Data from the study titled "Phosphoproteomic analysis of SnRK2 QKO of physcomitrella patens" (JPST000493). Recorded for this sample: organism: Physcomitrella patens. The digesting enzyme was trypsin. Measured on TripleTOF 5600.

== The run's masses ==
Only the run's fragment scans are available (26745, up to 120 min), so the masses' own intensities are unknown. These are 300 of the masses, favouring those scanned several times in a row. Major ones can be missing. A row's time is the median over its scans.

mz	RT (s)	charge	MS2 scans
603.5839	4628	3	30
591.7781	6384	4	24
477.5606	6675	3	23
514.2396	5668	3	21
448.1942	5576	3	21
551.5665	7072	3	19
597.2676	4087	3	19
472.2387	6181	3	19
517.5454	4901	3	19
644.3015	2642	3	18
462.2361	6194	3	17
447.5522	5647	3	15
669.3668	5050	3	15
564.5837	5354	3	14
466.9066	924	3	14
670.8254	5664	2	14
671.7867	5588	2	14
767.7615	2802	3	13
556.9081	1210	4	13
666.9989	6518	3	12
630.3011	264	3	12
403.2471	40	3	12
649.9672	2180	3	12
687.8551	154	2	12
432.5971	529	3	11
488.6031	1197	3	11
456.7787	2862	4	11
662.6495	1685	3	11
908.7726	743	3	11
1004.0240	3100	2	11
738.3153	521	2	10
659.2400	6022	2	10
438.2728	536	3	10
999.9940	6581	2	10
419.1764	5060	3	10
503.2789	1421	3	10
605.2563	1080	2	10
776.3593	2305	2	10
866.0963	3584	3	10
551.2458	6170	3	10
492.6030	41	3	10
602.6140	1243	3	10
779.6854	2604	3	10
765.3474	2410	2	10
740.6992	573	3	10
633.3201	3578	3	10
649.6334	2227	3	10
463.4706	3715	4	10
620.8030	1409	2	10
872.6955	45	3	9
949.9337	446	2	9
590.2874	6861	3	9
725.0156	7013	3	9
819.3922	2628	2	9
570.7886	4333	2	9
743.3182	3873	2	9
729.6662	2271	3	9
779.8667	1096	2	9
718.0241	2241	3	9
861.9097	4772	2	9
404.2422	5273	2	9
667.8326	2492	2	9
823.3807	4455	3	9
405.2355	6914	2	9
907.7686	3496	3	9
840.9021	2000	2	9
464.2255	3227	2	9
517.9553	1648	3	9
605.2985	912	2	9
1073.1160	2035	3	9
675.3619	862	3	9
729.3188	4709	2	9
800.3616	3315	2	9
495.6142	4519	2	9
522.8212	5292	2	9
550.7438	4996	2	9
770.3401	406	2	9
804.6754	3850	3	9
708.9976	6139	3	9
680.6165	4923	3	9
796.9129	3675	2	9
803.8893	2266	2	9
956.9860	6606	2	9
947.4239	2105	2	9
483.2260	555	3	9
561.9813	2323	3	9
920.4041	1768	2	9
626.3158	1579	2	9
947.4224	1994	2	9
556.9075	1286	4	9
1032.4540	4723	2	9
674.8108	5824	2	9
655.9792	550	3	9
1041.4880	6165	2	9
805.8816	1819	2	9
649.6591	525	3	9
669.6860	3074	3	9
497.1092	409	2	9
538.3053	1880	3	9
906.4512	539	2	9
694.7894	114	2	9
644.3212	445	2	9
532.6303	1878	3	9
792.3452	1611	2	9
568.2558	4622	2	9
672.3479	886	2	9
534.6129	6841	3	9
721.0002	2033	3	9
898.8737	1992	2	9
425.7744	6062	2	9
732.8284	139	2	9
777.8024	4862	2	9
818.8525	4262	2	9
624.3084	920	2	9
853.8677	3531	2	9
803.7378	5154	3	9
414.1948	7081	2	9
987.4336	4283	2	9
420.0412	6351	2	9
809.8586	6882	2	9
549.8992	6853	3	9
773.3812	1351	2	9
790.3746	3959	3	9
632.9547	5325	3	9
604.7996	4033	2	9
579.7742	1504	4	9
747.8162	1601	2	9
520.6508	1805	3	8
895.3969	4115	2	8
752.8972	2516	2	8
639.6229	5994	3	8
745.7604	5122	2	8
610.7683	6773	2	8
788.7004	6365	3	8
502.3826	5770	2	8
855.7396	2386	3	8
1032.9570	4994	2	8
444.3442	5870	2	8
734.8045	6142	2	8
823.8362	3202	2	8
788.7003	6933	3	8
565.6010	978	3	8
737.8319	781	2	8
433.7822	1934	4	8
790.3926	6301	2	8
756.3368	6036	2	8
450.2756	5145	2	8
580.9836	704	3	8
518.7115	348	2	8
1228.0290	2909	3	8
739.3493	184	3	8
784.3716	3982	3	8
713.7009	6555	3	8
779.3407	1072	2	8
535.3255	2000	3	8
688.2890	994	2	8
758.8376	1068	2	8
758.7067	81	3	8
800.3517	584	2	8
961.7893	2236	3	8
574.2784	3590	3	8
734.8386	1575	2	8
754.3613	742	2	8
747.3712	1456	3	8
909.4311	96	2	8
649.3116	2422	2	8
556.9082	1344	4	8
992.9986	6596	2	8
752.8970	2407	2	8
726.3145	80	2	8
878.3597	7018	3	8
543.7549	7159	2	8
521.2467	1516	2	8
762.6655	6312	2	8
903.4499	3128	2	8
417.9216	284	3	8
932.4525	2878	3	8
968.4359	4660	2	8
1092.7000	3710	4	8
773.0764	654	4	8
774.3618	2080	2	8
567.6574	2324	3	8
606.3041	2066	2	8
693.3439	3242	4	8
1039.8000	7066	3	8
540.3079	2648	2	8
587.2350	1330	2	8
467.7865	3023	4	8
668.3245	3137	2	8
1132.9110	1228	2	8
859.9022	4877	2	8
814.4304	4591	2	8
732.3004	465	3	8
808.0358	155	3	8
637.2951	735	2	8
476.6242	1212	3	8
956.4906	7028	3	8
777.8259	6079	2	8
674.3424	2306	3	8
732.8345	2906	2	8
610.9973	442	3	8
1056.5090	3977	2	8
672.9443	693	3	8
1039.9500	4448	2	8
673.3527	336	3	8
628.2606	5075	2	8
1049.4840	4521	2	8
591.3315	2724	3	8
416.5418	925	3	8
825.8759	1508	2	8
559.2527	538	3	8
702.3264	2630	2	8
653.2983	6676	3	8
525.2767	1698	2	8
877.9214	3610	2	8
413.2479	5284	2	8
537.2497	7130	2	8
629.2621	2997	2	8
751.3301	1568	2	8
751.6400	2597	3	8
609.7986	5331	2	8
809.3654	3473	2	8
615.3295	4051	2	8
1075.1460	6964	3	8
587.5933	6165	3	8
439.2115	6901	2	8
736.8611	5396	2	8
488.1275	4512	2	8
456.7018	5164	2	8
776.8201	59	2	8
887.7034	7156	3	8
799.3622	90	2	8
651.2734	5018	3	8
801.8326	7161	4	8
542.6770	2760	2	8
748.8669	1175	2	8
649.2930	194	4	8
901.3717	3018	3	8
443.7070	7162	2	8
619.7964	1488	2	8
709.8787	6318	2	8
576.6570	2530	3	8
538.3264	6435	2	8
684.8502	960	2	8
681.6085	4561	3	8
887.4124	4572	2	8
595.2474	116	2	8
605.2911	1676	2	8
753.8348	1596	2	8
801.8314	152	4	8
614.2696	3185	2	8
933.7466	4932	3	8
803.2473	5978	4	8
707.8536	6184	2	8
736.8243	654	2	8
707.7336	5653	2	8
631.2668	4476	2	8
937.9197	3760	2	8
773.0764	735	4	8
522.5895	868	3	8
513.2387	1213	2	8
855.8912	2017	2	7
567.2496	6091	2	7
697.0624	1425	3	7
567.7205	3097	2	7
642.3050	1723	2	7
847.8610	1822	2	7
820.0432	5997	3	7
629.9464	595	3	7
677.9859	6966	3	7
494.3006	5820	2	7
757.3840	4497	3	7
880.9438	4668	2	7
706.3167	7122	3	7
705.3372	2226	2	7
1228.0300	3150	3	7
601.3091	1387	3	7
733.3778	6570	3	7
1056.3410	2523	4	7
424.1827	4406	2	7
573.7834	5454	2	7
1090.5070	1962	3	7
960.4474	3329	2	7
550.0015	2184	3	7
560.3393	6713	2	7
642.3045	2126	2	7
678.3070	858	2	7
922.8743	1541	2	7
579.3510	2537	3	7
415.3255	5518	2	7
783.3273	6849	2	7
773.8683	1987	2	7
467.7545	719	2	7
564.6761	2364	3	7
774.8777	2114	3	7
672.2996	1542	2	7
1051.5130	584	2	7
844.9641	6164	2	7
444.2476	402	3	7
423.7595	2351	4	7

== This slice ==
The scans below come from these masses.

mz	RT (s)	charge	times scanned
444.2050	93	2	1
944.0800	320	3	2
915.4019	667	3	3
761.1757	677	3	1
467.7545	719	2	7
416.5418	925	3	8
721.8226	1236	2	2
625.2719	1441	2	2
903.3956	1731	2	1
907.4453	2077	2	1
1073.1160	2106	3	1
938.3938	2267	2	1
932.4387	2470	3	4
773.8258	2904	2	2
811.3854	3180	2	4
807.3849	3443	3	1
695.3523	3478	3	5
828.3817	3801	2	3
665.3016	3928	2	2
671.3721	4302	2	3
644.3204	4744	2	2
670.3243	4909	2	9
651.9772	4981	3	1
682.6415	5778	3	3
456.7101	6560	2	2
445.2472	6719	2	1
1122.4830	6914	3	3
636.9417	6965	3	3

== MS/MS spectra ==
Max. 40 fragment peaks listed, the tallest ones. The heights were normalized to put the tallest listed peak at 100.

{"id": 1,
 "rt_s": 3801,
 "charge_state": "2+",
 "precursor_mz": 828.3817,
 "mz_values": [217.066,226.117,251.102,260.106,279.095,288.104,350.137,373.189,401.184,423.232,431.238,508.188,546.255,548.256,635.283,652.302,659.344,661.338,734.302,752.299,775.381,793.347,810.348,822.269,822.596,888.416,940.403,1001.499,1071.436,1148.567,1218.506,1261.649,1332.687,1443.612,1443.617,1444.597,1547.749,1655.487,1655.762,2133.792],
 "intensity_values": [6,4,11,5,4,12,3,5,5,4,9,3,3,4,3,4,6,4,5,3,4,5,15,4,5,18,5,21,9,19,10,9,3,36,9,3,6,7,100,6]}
Suggested sequence: M[+15.9949]C[+57.0215]SLFINDLDAGAGR
Posterior probability: 0.99
Labelled peaks: 431.238 = y5; 508.188 = b4; 659.344 = y7; 888.416 = y9; 1001.499 = y10; 1148.567 = y11; 1261.649 = y12

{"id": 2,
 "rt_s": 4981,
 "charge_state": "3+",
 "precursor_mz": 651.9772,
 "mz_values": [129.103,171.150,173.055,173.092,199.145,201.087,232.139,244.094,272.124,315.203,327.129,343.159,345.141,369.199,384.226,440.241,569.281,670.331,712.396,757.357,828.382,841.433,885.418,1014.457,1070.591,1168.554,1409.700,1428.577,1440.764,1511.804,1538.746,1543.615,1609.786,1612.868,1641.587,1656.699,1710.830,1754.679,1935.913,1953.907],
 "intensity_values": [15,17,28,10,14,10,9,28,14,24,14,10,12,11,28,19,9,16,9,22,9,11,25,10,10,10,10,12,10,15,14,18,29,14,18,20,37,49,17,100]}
Suggested sequence: DGATAEAAVTKEEAKS[+79.9663]PAK
Posterior probability: 0.99
Labelled peaks: 129.103 = y1-H2O; 173.055 = b2; 173.092 = int. AT; 201.087 = int. AE; 244.094 = b3; 272.124 = int. AEA; 315.203 = y3; 327.129 = b4-H2O; 343.159 = int. AEAA; 345.141 = b4; 384.226 = y4-H3PO4; 712.396 = y7-H3PO4; 841.433 = y8-H3PO4; 1070.591 = y10-H3PO4; 1168.554 = y10; 1409.700 = y13; 1440.764 = y14-H3PO4; 1511.804 = y15-H3PO4; 1538.746 = y14; 1609.786 = y15; 1612.868 = y16-H3PO4; 1710.830 = y16; 1953.907 = precursor

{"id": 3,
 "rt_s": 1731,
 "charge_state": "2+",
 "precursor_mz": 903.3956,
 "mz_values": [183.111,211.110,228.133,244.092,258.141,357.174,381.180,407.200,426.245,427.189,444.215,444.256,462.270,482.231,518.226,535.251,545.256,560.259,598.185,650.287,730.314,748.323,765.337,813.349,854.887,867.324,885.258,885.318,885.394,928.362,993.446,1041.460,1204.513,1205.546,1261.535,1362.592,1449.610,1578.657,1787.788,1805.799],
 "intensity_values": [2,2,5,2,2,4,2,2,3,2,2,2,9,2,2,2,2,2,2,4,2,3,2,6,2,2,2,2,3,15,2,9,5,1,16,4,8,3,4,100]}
Suggested sequence: LNESTGYIDYDQMEK
Posterior probability: 0.99
Labelled peaks: 211.110 = b2-NH3; 228.133 = b2; 244.092 = int. NE; 258.141 = y2-H2O; 357.174 = b3; 407.200 = y3; 427.189 = b4-NH3; 444.215 = b4; 518.226 = y4-NH3; 535.251 = y4; 545.256 = b5; 650.287 = y5; 748.323 = b7-NH3; 765.337 = b7; 813.349 = y6; 928.362 = y7; 993.446 = b9; 1041.460 = y8; 1204.513 = y9; 1261.535 = y10; 1362.592 = y11; 1449.610 = y12; 1578.657 = y13

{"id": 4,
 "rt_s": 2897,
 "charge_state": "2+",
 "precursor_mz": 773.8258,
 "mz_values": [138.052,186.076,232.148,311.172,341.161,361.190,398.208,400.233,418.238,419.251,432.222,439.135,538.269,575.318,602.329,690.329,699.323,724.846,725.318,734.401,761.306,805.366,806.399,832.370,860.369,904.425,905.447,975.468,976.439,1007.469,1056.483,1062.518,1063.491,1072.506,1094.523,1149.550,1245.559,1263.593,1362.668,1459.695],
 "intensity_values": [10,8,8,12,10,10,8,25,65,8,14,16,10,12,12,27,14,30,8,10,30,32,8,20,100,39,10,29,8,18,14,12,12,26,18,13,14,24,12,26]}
Suggested sequence: SS[+79.9663]PTSFEEAVAEGR
Posterior probability: 0.40
Alternatives: S[+79.9663]SPTSFEEAVAEGR (prob. 0.40)
Positional isomers that this scan does not fully resolve.
Labelled peaks for the leading candidate: 361.190 = y3; 432.222 = y4; 602.329 = y6; 724.846 = precursor-H3PO4 2+; 1007.469 = y9; 1094.523 = y10

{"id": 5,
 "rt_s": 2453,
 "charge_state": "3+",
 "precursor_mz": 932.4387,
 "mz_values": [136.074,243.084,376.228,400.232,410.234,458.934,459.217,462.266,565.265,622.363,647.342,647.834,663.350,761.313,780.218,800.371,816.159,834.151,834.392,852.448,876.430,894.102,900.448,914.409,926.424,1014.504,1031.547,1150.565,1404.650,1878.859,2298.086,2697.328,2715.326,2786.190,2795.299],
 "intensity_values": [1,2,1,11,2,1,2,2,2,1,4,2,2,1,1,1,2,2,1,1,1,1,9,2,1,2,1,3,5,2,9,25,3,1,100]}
Suggested sequence: LYQAEWRPASSDVYPDRPPS[+79.9663]PGAR
Posterior probability: 0.60
Labelled peaks: 136.074 = immonium Y; 400.232 = y4; 410.234 = y8-H3PO4 2+; 459.217 = y8 2+; 565.265 = y10 2+; 647.342 = y12-H3PO4 2+; 663.350 = y7-H3PO4; 926.424 = precursor-H2O 3+; 1031.547 = y10-H3PO4; 1404.650 = b12; 1878.859 = b16; 2298.086 = b20-H3PO4; 2795.299 = precursor

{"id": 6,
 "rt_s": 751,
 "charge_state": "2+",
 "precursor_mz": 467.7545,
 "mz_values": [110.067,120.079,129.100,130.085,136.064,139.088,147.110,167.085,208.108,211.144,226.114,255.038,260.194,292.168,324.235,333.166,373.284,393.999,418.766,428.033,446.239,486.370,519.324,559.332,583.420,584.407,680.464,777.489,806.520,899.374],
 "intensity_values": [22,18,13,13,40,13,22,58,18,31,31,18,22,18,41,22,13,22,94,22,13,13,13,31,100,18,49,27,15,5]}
Suggested sequence: SS[+79.9663]PPIILK
Posterior probability: 0.85
Alternatives: S[+79.9663]SPPIILK (prob. 0.15)
Positional isomers that this scan does not fully resolve.
Labelled peaks for the leading candidate: 130.085 = y1-NH3; 147.110 = y1; 211.144 = int. PI; 255.038 = b2; 260.194 = y2; 373.284 = y3; 418.766 = precursor-H3PO4 2+; 486.370 = y4; 583.420 = y5; 680.464 = y6

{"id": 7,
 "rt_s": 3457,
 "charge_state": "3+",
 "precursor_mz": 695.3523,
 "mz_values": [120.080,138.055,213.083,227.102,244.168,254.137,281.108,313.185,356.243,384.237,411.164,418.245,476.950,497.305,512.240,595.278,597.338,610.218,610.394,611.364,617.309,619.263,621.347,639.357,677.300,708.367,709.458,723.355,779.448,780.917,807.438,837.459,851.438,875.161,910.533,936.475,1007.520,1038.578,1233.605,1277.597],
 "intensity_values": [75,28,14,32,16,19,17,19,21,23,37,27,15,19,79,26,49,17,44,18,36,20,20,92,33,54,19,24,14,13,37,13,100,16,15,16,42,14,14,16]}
Suggested sequence: RNLPGTPDPEAEVIALS[+79.9663]PK
Posterior probability: 0.99
Labelled peaks: 227.102 = int. PE; 244.168 = y2; 313.185 = y3-H3PO4; 356.243 = a3; 384.237 = b3; 411.164 = y3; 497.305 = y5-H3PO4; 595.278 = y5; 610.394 = y6-H3PO4; 611.364 = a6; 617.309 = y11 2+; 621.347 = b6-H2O; 639.357 = b6; 708.367 = y6; 709.458 = y7-H3PO4; 723.355 = y13 2+; 780.917 = b15 2+; 807.438 = y7; 837.459 = b16 2+; 851.438 = b8; 936.475 = y8; 1007.520 = y9; 1038.578 = y10-H3PO4; 1233.605 = y11; 1277.597 = b12

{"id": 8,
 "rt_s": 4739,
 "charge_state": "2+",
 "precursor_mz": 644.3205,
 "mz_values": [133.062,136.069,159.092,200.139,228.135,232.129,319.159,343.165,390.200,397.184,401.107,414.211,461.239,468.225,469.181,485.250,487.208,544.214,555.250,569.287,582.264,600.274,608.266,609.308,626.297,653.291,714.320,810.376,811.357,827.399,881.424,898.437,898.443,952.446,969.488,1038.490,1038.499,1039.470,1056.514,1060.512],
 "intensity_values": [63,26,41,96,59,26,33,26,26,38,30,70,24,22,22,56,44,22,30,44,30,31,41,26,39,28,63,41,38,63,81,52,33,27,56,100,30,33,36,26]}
Suggested sequence: NIWANDLAASVN
Posterior probability: 0.99
Labelled peaks: 133.062 = y1; 159.092 = immonium W; 200.139 = a2; 228.135 = b2; 232.129 = y2; 319.159 = y3; 343.165 = int. NDL; 390.200 = y4; 397.184 = b3-NH3; 414.211 = b3; 461.239 = y5; 468.225 = b4-NH3; 485.250 = b4; 582.264 = b5-NH3; 714.320 = b6; 810.376 = b7-NH3; 827.399 = b7; 881.424 = b8-NH3; 898.443 = b8; 952.446 = b9-NH3; 969.488 = b9; 1038.499 = b10-H2O; 1039.470 = b10-NH3; 1056.514 = b10; 1060.512 = y10

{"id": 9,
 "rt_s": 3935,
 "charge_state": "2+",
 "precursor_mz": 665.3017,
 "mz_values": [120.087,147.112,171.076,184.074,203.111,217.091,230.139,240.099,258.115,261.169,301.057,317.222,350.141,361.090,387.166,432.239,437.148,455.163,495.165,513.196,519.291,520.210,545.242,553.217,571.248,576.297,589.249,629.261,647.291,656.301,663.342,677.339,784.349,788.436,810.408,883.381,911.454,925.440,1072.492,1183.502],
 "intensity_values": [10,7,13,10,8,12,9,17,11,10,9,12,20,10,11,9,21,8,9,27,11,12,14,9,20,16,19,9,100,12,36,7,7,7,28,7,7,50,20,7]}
Suggested sequence: [+42.0106]-GASFDFSGSDGLK
Posterior probability: 0.99
Labelled peaks: 147.112 = y1; 171.076 = b2; 240.099 = b3-H2O; 258.115 = b3; 317.222 = y3; 350.141 = int. SFD; 387.166 = b4-H2O; 432.239 = y4; 519.291 = y5; 520.210 = b5; 576.297 = y6; 656.301 = precursor-H2O 2+; 663.342 = y7; 810.408 = y8; 925.440 = y9; 1072.492 = y10; 1183.502 = b12

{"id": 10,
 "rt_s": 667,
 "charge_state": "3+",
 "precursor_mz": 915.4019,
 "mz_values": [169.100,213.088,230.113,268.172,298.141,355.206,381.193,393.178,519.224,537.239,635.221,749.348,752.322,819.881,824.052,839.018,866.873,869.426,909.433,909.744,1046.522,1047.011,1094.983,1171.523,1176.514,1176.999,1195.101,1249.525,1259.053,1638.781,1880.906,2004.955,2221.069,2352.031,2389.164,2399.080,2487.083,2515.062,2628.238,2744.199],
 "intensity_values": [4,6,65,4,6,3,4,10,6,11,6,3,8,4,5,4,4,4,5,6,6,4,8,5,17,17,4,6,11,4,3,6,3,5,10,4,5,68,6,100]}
Suggested sequence: TAAHSS[+79.9663]PPRGPSYNPSTGGTANYYPN
Posterior probability: 0.40
Alternatives: TAAHS[+79.9663]SPPRGPSYNPSTGGTANYYPN (prob. 0.15); TAAHSSPPRGPSY[+79.9663]NPSTGGTANYYPN (prob. 0.05)
Positional isomers that this scan does not fully resolve.
Labelled peaks for the leading candidate: 213.088 = y2-NH3; 230.113 = y2; 381.193 = b4; 393.178 = y3; 537.239 = b6-H3PO4; 635.221 = b6; 752.322 = b14 2+; 1094.983 = b22 2+; 1176.514 = b23 2+; 1249.525 = b24-NH3 2+; 2352.031 = b23; 2487.083 = a24; 2515.062 = b24; 2744.199 = precursor

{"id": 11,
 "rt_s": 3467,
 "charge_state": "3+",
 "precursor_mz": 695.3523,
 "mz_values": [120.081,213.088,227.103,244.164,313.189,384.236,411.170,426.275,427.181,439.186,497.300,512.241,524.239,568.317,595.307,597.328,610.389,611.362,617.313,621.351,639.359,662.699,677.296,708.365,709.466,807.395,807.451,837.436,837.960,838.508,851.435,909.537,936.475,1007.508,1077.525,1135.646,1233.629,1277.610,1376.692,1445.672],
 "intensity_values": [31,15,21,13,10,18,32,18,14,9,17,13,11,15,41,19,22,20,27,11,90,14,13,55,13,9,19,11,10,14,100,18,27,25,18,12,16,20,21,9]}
Same precursor as scan 7 and at about the same time. Shared peaks include that scan's y2, y3, y6, y7, y8, y9, y11 and y11 2+.
Suggested sequence: RNLPGTPDPEAEVIALS[+79.9663]PK
Posterior probability: 0.99
Labelled peaks: 213.088 = int. PD; 227.103 = int. PE; 244.164 = y2; 313.189 = y3-H3PO4; 384.236 = b3; 411.170 = y3; 426.275 = y4-H3PO4; 427.181 = int. PEAE; 497.300 = y5-H3PO4; 524.239 = y4; 568.317 = y11-H3PO4 2+; 610.389 = y6-H3PO4; 611.362 = a6; 617.313 = y11 2+; 621.351 = b6-H2O; 639.359 = b6; 662.699 = precursor-H3PO4 3+; 708.365 = y6; 709.466 = y7-H3PO4; 807.451 = y7; 837.436 = b16 2+; 838.508 = y8-H3PO4; 851.435 = b8; 909.537 = y9-H3PO4; 936.475 = y8; 1007.508 = y9; 1077.525 = b10; 1135.646 = y11-H3PO4; 1233.629 = y11; 1277.610 = b12; 1376.692 = b13; 1445.672 = y13

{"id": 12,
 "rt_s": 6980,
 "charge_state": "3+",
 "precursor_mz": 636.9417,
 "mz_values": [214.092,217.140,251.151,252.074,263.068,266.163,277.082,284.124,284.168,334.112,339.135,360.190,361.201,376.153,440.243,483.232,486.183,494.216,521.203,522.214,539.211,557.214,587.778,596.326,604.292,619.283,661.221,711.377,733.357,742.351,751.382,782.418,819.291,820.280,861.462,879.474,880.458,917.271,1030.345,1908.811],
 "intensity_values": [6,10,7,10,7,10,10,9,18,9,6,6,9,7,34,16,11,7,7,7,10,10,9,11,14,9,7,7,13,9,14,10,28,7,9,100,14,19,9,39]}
Suggested sequence: TGS[+79.9663]EEAM[+15.9949]DIPADQALHK
Posterior probability: 0.50
Alternatives: T[+79.9663]GSEEAM[+15.9949]DIPADQALHK (prob. 0.40)
Positional isomers that this scan does not fully resolve.
Labelled peaks for the leading candidate: 251.151 = int. LH; 266.163 = y2-H2O; 284.124 = int. PAD; 284.168 = y2; 376.153 = int. M[+15.9949]DI; 440.243 = y8 2+; 486.183 = b5-H3PO4; 557.214 = b6-H3PO4; 604.292 = precursor-H3PO4 3+; 711.377 = y6; 782.418 = y7; 819.291 = b8-H3PO4; 861.462 = y8-H2O; 879.474 = y8; 917.271 = b8; 1030.345 = b9; 1908.811 = precursor

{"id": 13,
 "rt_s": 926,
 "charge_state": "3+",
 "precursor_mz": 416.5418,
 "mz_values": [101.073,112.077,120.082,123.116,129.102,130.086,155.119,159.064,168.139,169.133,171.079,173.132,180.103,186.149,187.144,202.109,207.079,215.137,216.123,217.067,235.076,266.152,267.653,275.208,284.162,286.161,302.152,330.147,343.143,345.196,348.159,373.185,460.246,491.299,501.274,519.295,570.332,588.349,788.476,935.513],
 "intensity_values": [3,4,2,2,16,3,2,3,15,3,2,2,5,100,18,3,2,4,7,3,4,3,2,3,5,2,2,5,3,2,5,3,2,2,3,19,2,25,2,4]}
Suggested sequence: TLM[+15.9949]SIPS[+79.9663]FKK
Posterior probability: 0.90
Alternatives: TLM[+15.9949]S[+79.9663]IPSFKK (prob. 0.05)
Positional isomers that this scan does not fully resolve.
Labelled peaks for the leading candidate: 120.082 = immonium F; 129.102 = y1-H2O; 130.086 = y1-NH3; 187.144 = a2; 215.137 = b2; 275.208 = y2; 330.147 = int. LM[+15.9949]S-H2O; 348.159 = int. LM[+15.9949]S; 491.299 = y4-H3PO4; 588.349 = y5-H3PO4; 788.476 = y7-H3PO4; 935.513 = y8-H3PO4

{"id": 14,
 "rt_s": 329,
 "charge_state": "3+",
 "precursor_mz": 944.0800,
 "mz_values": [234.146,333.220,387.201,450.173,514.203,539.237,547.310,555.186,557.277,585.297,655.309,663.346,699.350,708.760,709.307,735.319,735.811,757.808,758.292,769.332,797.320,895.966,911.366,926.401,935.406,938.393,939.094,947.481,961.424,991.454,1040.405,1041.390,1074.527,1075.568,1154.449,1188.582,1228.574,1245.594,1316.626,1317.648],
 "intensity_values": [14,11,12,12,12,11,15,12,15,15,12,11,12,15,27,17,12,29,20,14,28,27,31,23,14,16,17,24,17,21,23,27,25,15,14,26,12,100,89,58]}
Suggested sequence: RETS[+79.9663]TAANEGGM[+15.9949]NVAGNEPSVDDVVSK
Posterior probability: 0.60
Alternatives: RETST[+79.9663]AANEGGM[+15.9949]NVAGNEPSVDDVVSK (prob. 0.30); RET[+79.9663]STAANEGGM[+15.9949]NVAGNEPSVDDVVSK (prob. 0.05)
Positional isomers that this scan does not fully resolve.
Labelled peaks for the leading candidate: 234.146 = y2; 333.220 = y3; 387.201 = b3; 547.310 = y5; 557.277 = b5-H3PO4; 699.350 = b7-H3PO4; 757.808 = b14 2+; 797.320 = b7; 911.366 = b8; 938.393 = precursor-NH3 3+; 1040.405 = b9; 1074.527 = y10; 1154.449 = b11; 1188.582 = y11; 1228.574 = y12-NH3; 1245.594 = y12; 1316.626 = y13

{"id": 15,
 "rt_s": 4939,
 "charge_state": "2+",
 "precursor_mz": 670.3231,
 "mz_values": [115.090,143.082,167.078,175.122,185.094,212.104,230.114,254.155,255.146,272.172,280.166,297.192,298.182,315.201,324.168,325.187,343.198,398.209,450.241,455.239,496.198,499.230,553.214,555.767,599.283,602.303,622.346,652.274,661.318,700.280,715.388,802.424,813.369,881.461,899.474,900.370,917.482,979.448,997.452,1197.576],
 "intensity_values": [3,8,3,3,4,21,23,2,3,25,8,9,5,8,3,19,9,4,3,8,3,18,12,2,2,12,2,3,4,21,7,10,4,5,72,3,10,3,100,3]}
Suggested sequence: AASLPSLFGGS[+79.9663]PR
Posterior probability: 0.99
Labelled peaks: 143.082 = b2; 175.122 = y1; 185.094 = int. PS; 212.104 = b3-H2O; 230.114 = b3; 255.146 = y2-NH3; 272.172 = y2; 315.201 = a4; 325.187 = b4-H2O; 343.198 = b4; 450.241 = y9-H3PO4 2+; 455.239 = y5-H3PO4; 496.198 = y4; 499.230 = y9 2+; 553.214 = y5; 555.767 = y10 2+; 599.283 = y11 2+; 602.303 = y6-H3PO4; 661.318 = precursor-H2O 2+; 700.280 = y6; 715.388 = y7-H3PO4; 802.424 = y8-H3PO4; 813.369 = y7; 899.474 = y9-H3PO4; 979.448 = y9-H2O; 997.452 = y9; 1197.576 = y11

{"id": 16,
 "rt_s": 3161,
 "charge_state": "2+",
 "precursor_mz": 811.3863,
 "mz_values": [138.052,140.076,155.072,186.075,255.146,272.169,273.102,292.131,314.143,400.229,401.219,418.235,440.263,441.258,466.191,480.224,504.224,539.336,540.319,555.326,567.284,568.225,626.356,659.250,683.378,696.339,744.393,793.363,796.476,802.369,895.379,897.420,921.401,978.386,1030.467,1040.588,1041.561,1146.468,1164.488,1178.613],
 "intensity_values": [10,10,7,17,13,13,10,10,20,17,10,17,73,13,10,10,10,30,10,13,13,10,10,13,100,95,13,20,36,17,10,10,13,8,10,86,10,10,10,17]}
Suggested sequence: ETPSS[+79.9663]PFLGSVPAPR
Posterior probability: 0.75
Alternatives: ETPS[+79.9663]SPFLGSVPAPR (prob. 0.20)
Positional isomers that this scan does not fully resolve.
Labelled peaks for the leading candidate: 255.146 = y2-NH3; 272.169 = y2; 440.263 = y4; 539.336 = y5; 626.356 = y6; 683.378 = y7; 696.339 = y13 2+; 796.476 = y8; 802.369 = precursor-H2O 2+; 978.386 = b9-H2O; 1040.588 = y10; 1164.488 = b11-H2O

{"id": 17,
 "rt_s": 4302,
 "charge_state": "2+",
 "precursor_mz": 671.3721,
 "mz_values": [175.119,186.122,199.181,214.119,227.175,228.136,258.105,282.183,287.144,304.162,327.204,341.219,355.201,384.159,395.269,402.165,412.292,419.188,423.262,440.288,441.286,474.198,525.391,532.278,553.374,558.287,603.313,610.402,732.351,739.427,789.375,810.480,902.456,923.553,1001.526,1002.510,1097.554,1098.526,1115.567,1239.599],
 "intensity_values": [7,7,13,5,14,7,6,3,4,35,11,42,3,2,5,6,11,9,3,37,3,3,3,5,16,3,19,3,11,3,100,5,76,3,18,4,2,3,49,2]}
Suggested sequence: IINVIGEAIDER
Posterior probability: 0.99
Labelled peaks: 175.119 = y1; 186.122 = int. NV-CO; 199.181 = a2; 214.119 = int. NV; 227.175 = b2; 228.136 = int. IN; 304.162 = y2; 327.204 = int. INV; 341.219 = b3; 402.165 = y3-NH3; 412.292 = a4; 419.188 = y3; 423.262 = b4-NH3; 440.288 = b4; 532.278 = y4; 553.374 = b5; 558.287 = y10 2+; 603.313 = y5; 610.402 = b6; 732.351 = y6; 739.427 = b7; 789.375 = y7; 810.480 = b8; 902.456 = y8; 923.553 = b9; 1001.526 = y9; 1097.554 = y10-H2O; 1098.526 = y10-NH3; 1115.567 = y10

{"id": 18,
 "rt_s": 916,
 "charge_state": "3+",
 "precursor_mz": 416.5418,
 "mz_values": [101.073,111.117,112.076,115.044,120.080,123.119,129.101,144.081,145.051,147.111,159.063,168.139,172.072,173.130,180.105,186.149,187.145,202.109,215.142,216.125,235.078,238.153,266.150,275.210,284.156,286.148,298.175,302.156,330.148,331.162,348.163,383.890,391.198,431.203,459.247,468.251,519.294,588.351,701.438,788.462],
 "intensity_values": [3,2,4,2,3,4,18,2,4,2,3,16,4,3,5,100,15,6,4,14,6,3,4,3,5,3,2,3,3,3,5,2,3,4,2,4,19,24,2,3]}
Suggested sequence: TLM[+15.9949]SIPS[+79.9663]FKK
Posterior probability: 0.80
Alternatives: TLM[+15.9949]S[+79.9663]IPSFKK (prob. 0.15)
Positional isomers that this scan does not fully resolve.
Labelled peaks for the leading candidate: 120.080 = immonium F; 129.101 = y1-H2O; 147.111 = y1; 187.145 = a2; 215.142 = b2; 275.210 = y2; 298.175 = b3-CH4SO; 391.198 = y6-H2O 2+; 431.203 = b4-H2O; 468.251 = y8-H3PO4 2+; 588.351 = y5-H3PO4; 701.438 = y6-H3PO4; 788.462 = y7-H3PO4

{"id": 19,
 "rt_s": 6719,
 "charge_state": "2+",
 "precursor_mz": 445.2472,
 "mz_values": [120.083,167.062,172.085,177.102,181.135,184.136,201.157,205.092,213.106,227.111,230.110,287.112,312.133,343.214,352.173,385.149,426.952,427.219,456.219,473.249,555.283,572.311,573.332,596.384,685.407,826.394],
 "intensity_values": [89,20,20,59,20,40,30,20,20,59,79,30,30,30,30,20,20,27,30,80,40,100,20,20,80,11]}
Suggested sequence: GFLVSRPN
Posterior probability: 0.99
Labelled peaks: 120.083 = immonium F; 177.102 = a2; 230.110 = y2; 456.219 = y4-NH3; 473.249 = y4; 555.283 = y5-NH3; 572.311 = y5; 685.407 = y6

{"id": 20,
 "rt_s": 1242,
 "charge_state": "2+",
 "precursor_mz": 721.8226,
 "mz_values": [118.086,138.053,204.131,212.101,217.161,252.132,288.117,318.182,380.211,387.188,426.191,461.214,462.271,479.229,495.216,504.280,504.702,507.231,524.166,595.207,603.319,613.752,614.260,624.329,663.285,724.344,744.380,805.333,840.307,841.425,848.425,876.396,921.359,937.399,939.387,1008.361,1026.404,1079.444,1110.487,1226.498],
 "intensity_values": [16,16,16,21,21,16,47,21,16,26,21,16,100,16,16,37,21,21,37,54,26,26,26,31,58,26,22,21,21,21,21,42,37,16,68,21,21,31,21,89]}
Suggested sequence: ASS[+79.9663]PTASSAVSAEVV
Posterior probability: 0.70
Alternatives: AS[+79.9663]SPTASSAVSAEVV (prob. 0.15); ASSPT[+79.9663]ASSAVSAEVV (prob. 0.10)
Positional isomers that this scan does not fully resolve.
Labelled peaks for the leading candidate: 118.086 = y1; 288.117 = int. SAE; 426.191 = b5-H3PO4; 524.166 = b5; 595.207 = b6; 603.319 = y6; 840.307 = b9; 848.425 = y9; 921.359 = b10-H2O; 939.387 = b10; 1026.404 = b11; 1079.444 = b12-H2O; 1226.498 = b13

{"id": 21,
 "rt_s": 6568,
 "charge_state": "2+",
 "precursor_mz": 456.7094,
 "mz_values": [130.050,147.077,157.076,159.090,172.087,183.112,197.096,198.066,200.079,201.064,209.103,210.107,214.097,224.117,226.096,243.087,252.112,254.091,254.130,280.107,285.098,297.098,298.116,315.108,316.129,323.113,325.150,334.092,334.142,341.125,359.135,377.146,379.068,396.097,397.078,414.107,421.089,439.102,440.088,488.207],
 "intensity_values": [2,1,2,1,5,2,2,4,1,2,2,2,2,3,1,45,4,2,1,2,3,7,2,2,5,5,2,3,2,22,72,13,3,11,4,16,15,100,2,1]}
Suggested sequence: no peptide assigned

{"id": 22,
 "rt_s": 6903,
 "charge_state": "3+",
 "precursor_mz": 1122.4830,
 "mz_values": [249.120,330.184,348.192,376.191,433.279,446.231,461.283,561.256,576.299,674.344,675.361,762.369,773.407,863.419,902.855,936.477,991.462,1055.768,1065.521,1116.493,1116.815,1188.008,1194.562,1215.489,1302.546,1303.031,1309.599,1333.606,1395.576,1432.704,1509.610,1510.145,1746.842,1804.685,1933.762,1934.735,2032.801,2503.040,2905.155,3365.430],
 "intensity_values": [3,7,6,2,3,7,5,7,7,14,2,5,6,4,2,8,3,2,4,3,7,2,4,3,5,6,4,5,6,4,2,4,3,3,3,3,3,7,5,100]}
Suggested sequence: VTFLDGETGAENVVEC[+305.0682]SDEEYVLDAAER
Posterior probability: 0.85
Labelled peaks: 330.184 = b3-H2O; 348.192 = b3; 433.279 = a4; 446.231 = y4; 461.283 = b4; 561.256 = y5; 576.299 = b5; 674.344 = y6; 762.369 = b7; 773.407 = y7; 863.419 = b8; 902.855 = y13 2+; 936.477 = y8; 991.462 = b10; 1065.521 = y9; 1116.493 = precursor-H2O 3+; 1116.815 = precursor-NH3 3+; 1188.008 = y18 2+; 1194.562 = y10; 1302.546 = y21 2+; 1309.599 = y11; 1333.606 = b13; 1395.576 = y23 2+; 1432.704 = b14; 1509.610 = y25 2+; 1804.685 = y13; 1933.762 = y14; 2032.801 = y15; 2503.040 = y20; 2905.155 = y24; 3365.430 = precursor

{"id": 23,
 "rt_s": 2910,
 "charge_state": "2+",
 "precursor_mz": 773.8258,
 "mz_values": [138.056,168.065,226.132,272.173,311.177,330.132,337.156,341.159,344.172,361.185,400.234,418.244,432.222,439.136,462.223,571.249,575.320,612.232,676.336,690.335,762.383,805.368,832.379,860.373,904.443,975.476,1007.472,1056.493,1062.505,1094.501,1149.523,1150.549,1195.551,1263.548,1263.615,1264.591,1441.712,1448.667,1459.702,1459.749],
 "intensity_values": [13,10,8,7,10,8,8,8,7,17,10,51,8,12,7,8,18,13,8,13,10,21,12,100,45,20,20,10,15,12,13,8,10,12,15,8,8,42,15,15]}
Suggested sequence: S[+79.9663]SPTSFEEAVAEGR
Posterior probability: 0.50
Alternatives: SS[+79.9663]PTSFEEAVAEGR (prob. 0.40)
Positional isomers that this scan does not fully resolve.
Labelled peaks for the leading candidate: 361.185 = y3; 432.222 = y4; 690.335 = y13 2+; 1007.472 = y9; 1094.501 = y10; 1195.551 = y11

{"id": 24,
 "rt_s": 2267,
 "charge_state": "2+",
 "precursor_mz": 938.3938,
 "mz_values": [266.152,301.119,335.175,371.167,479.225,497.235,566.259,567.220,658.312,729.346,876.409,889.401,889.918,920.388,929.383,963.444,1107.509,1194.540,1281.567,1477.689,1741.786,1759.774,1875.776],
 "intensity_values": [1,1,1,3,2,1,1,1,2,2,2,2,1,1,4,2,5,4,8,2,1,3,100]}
Suggested sequence: SGSS[+79.9663]PVSSGSSFASSLGSAH
Posterior probability: 0.55
Alternatives: S[+79.9663]GSSPVSSGSSFASSLGSAH (prob. 0.20); SGS[+79.9663]SPVSSGSSFASSLGSAH (prob. 0.15)
Positional isomers that this scan does not fully resolve.
Labelled peaks for the leading candidate: 301.119 = b4-H3PO4; 371.167 = y4; 497.235 = b6-H3PO4; 658.312 = y7; 729.346 = y8; 876.409 = y9; 889.401 = precursor-H3PO4 2+; 929.383 = precursor-H2O 2+; 963.444 = y10; 1107.509 = y12; 1194.540 = y13; 1281.567 = y14; 1477.689 = y16; 1875.776 = precursor

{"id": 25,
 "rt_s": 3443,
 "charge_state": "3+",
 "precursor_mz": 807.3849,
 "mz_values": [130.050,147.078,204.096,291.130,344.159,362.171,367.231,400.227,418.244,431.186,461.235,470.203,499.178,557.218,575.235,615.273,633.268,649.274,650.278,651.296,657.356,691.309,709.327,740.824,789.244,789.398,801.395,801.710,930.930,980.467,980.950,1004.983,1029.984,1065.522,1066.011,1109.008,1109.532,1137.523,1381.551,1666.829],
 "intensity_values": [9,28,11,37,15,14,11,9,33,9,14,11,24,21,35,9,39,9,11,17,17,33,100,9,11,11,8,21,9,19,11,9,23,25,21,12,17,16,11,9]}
Suggested sequence: SGS[+79.9663]GGAAWQRPGVLNSSAPVVASGQ
Posterior probability: 0.25
Alternatives: S[+79.9663]GSGGAAWQRPGVLNSSAPVVASGQ (prob. 0.25); SGSGGAAWQRPGVLNS[+79.9663]SAPVVASGQ (prob. 0.20); SGSGGAAWQRPGVLNSS[+79.9663]APVVASGQ (prob. 0.15)
Positional isomers that this scan does not fully resolve.
Labelled peaks for the leading candidate: 130.050 = y1-NH3; 147.078 = y1; 204.096 = y2; 291.130 = y3; 344.159 = y4-H2O; 362.171 = y4; 367.231 = int. PGVL; 461.235 = y5; 470.203 = b7-H3PO4; 657.356 = y7; 801.395 = precursor-H2O 3+; 801.710 = precursor-NH3 3+; 930.930 = b19 2+; 980.467 = b20 2+; 1029.984 = b21 2+; 1065.522 = b22 2+; 1109.008 = b23 2+; 1137.523 = b24 2+

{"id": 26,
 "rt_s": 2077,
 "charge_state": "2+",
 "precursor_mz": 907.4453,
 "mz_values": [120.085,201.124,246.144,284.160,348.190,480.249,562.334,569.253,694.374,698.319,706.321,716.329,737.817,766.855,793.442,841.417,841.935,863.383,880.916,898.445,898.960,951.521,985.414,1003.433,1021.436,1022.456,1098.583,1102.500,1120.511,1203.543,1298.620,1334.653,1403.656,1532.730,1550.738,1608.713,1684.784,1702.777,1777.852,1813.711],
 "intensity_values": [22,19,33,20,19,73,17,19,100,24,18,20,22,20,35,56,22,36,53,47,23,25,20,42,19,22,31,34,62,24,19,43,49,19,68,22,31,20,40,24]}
Suggested sequence: TVAEDAEFSAVTLSFLN
Posterior probability: 0.90
Labelled peaks: 201.124 = b2; 246.144 = y2; 348.190 = int. LSF; 480.249 = y4; 569.253 = b6-H2O; 694.374 = y6; 793.442 = y7; 863.383 = b8; 898.445 = precursor-H2O 2+; 951.521 = y9; 1003.433 = b10-H2O; 1021.436 = b10; 1098.583 = y10; 1102.500 = b11-H2O; 1120.511 = b11; 1203.543 = b12-H2O; 1334.653 = b13; 1403.656 = b14-H2O; 1550.738 = b15-H2O

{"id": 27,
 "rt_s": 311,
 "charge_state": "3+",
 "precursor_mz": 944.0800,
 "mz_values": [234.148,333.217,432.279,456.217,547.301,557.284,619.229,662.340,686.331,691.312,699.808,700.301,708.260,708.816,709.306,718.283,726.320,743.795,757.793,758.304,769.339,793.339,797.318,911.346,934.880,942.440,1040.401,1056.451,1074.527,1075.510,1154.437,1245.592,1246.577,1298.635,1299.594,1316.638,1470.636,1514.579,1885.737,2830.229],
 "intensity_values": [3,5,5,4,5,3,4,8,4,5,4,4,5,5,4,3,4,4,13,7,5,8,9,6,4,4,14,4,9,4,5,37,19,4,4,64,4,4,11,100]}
Suggested sequence: RETS[+79.9663]TAANEGGM[+15.9949]NVAGNEPSVDDVVSK
Posterior probability: 0.50
Alternatives: RET[+79.9663]STAANEGGM[+15.9949]NVAGNEPSVDDVVSK (prob. 0.25); RETST[+79.9663]AANEGGM[+15.9949]NVAGNEPSVDDVVSK (prob. 0.20)
Positional isomers that this scan does not fully resolve.
Labelled peaks for the leading candidate: 234.148 = y2; 333.217 = y3; 432.279 = y4; 456.217 = b4-H3PO4; 547.301 = y5; 662.340 = y6; 708.260 = b13 2+; 708.816 = b14-H3PO4 2+; 757.793 = b14 2+; 797.318 = b7; 911.346 = b8; 942.440 = b9-H3PO4; 1040.401 = b9; 1056.451 = b11-H3PO4; 1074.527 = y10; 1154.437 = b11; 1245.592 = y12; 1298.635 = y13-H2O; 1299.594 = y13-NH3; 1316.638 = y13; 1514.579 = b14; 1885.737 = b18

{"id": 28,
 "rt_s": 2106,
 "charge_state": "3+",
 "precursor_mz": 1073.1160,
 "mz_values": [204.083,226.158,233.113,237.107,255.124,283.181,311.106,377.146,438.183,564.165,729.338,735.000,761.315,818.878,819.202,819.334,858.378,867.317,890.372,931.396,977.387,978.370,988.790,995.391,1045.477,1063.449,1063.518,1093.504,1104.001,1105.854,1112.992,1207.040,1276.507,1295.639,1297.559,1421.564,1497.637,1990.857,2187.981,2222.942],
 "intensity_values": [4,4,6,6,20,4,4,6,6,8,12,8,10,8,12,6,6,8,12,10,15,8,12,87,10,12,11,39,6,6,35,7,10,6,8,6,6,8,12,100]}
Suggested sequence: M[+15.9949]YQGGAGGEGAPPSYGGSDS[+79.9663]PPSGAGPKIEEVD
Posterior probability: 0.45
Alternatives: M[+15.9949]YQGGAGGEGAPPSY[+79.9663]GGSDSPPSGAGPKIEEVD (prob. 0.30); M[+15.9949]YQGGAGGEGAPPSYGGS[+79.9663]DSPPSGAGPKIEEVD (prob. 0.05)
Positional isomers that this scan does not fully resolve.
Labelled peaks for the leading candidate: 233.113 = y2; 311.106 = b2; 867.317 = b9; 977.387 = b11-H2O; 978.370 = b11-NH3; 995.391 = b11; 1063.449 = y21 2+; 1276.507 = b14; 1295.639 = y13; 1297.559 = y27 2+; 1421.564 = b15-H2O; 2222.942 = y22

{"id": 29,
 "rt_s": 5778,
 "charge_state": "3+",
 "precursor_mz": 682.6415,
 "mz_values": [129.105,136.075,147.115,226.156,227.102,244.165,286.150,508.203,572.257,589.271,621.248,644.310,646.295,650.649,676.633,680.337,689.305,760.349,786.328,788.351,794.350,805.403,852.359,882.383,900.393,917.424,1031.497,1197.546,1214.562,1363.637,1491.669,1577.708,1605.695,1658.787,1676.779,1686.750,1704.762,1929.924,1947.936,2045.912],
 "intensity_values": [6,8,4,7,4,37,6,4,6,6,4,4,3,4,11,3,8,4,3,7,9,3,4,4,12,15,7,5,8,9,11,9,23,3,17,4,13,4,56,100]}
Suggested sequence: ERYAS[+79.9663]GRDPEAYNNVPK
Posterior probability: 0.99
Labelled peaks: 136.075 = immonium Y; 147.115 = y1; 226.156 = y2-H2O; 227.102 = int. PE; 244.165 = y2; 286.150 = b2; 508.203 = b8 2+; 572.257 = b10-H3PO4 2+; 589.271 = b5-H3PO4; 621.248 = b10 2+; 646.295 = b6-H3PO4; 676.633 = precursor-H2O 3+; 680.337 = y12 2+; 689.305 = b12-H3PO4 2+; 786.328 = b13-H2O 2+; 852.359 = b14 2+; 917.424 = b8-H3PO4; 1031.497 = y9; 1214.562 = b11-H3PO4; 1491.669 = b13-H3PO4; 1605.695 = b14-H3PO4; 1704.762 = b15-H3PO4; 2045.912 = precursor

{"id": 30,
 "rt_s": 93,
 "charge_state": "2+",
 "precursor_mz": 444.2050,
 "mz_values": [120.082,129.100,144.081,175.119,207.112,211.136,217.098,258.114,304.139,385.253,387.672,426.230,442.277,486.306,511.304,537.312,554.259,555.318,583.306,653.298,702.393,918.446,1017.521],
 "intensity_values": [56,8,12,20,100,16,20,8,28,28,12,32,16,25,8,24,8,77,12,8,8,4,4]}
Suggested sequence: SFS[+79.9663]TPLR
Posterior probability: 0.90
Alternatives: SFST[+79.9663]PLR (prob. 0.05)
Positional isomers that this scan does not fully resolve.
Labelled peaks for the leading candidate: 120.082 = immonium F; 175.119 = y1; 207.112 = a2; 217.098 = b2-H2O; 385.253 = y3; 486.306 = y4; 555.318 = y5-H3PO4; 653.298 = y5; 702.393 = y6-H3PO4

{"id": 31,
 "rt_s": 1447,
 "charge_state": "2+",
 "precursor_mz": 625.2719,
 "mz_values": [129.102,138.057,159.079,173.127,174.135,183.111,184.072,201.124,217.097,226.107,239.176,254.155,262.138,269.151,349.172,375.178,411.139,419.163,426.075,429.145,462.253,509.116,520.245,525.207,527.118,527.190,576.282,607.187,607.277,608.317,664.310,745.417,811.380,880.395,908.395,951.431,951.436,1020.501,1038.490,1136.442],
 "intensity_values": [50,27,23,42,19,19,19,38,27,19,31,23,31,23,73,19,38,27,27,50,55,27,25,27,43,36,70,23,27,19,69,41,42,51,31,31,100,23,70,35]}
Suggested sequence: LSAS[+79.9663]FSDISDK
Posterior probability: 0.99
Labelled peaks: 129.102 = y1-H2O; 173.127 = a2; 183.111 = b2-H2O; 201.124 = b2; 262.138 = y2; 349.172 = y3; 462.253 = y4; 525.207 = y9 2+; 576.282 = precursor-H3PO4 2+; 664.310 = y6; 811.380 = y7; 880.395 = y8-H3PO4; 951.436 = y9-H3PO4; 1136.442 = y10

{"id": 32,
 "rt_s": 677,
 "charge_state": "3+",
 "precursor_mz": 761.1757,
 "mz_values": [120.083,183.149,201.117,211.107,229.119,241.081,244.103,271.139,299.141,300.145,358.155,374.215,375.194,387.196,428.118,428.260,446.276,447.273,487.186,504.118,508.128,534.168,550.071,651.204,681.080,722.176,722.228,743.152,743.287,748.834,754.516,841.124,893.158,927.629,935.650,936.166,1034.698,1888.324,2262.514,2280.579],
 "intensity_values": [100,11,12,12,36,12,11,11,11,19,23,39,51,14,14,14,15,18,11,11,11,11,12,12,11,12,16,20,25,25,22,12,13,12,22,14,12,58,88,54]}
Suggested sequence: no reliable match

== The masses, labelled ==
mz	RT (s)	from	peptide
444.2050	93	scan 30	SFS[+79.9663]TPLR (site uncertain)
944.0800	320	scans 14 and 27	RETS[+79.9663]TAANEGGM[+15.9949]NVAGNEPSVDDVVSK (site uncertain)
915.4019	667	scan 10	TAAHSS[+79.9663]PPRGPSYNPSTGGTANYYPN (only a guess)
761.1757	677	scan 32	no label
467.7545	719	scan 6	SS[+79.9663]PPIILK (site uncertain)
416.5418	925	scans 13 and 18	TLM[+15.9949]SIPS[+79.9663]FKK (site uncertain)
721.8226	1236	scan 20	ASS[+79.9663]PTASSAVSAEVV (site uncertain)
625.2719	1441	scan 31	LSAS[+79.9663]FSDISDK
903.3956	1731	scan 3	LNESTGYIDYDQMEK
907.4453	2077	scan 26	TVAEDAEFSAVTLSFLN
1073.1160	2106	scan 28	M[+15.9949]YQGGAGGEGAPPSYGGSDS[+79.9663]PPSGAGPKIEEVD (site uncertain)
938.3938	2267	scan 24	SGSS[+79.9663]PVSSGSSFASSLGSAH (site uncertain)
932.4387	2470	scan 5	LYQAEWRPASSDVYPDRPPS[+79.9663]PGAR (uncertain)
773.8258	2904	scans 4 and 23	S[+79.9663]SPTSFEEAVAEGR (site uncertain)
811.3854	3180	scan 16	ETPSS[+79.9663]PFLGSVPAPR (site uncertain)
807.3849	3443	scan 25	SGS[+79.9663]GGAAWQRPGVLNSSAPVVASGQ (site uncertain)
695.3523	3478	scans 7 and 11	RNLPGTPDPEAEVIALS[+79.9663]PK
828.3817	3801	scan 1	M[+15.9949]C[+57.0215]SLFINDLDAGAGR
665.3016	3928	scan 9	[+42.0106]-GASFDFSGSDGLK
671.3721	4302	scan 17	IINVIGEAIDER
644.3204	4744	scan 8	NIWANDLAASVN
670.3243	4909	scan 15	AASLPSLFGGS[+79.9663]PR
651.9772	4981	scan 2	DGATAEAAVTKEEAKS[+79.9663]PAK
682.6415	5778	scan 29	ERYAS[+79.9663]GRDPEAYNNVPK
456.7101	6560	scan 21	no label
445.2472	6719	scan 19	GFLVSRPN
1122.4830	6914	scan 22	VTFLDGETGAENVVEC[+305.0682]SDEEYVLDAAER
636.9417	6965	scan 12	TGS[+79.9663]EEAM[+15.9949]DIPADQALHK (site uncertain)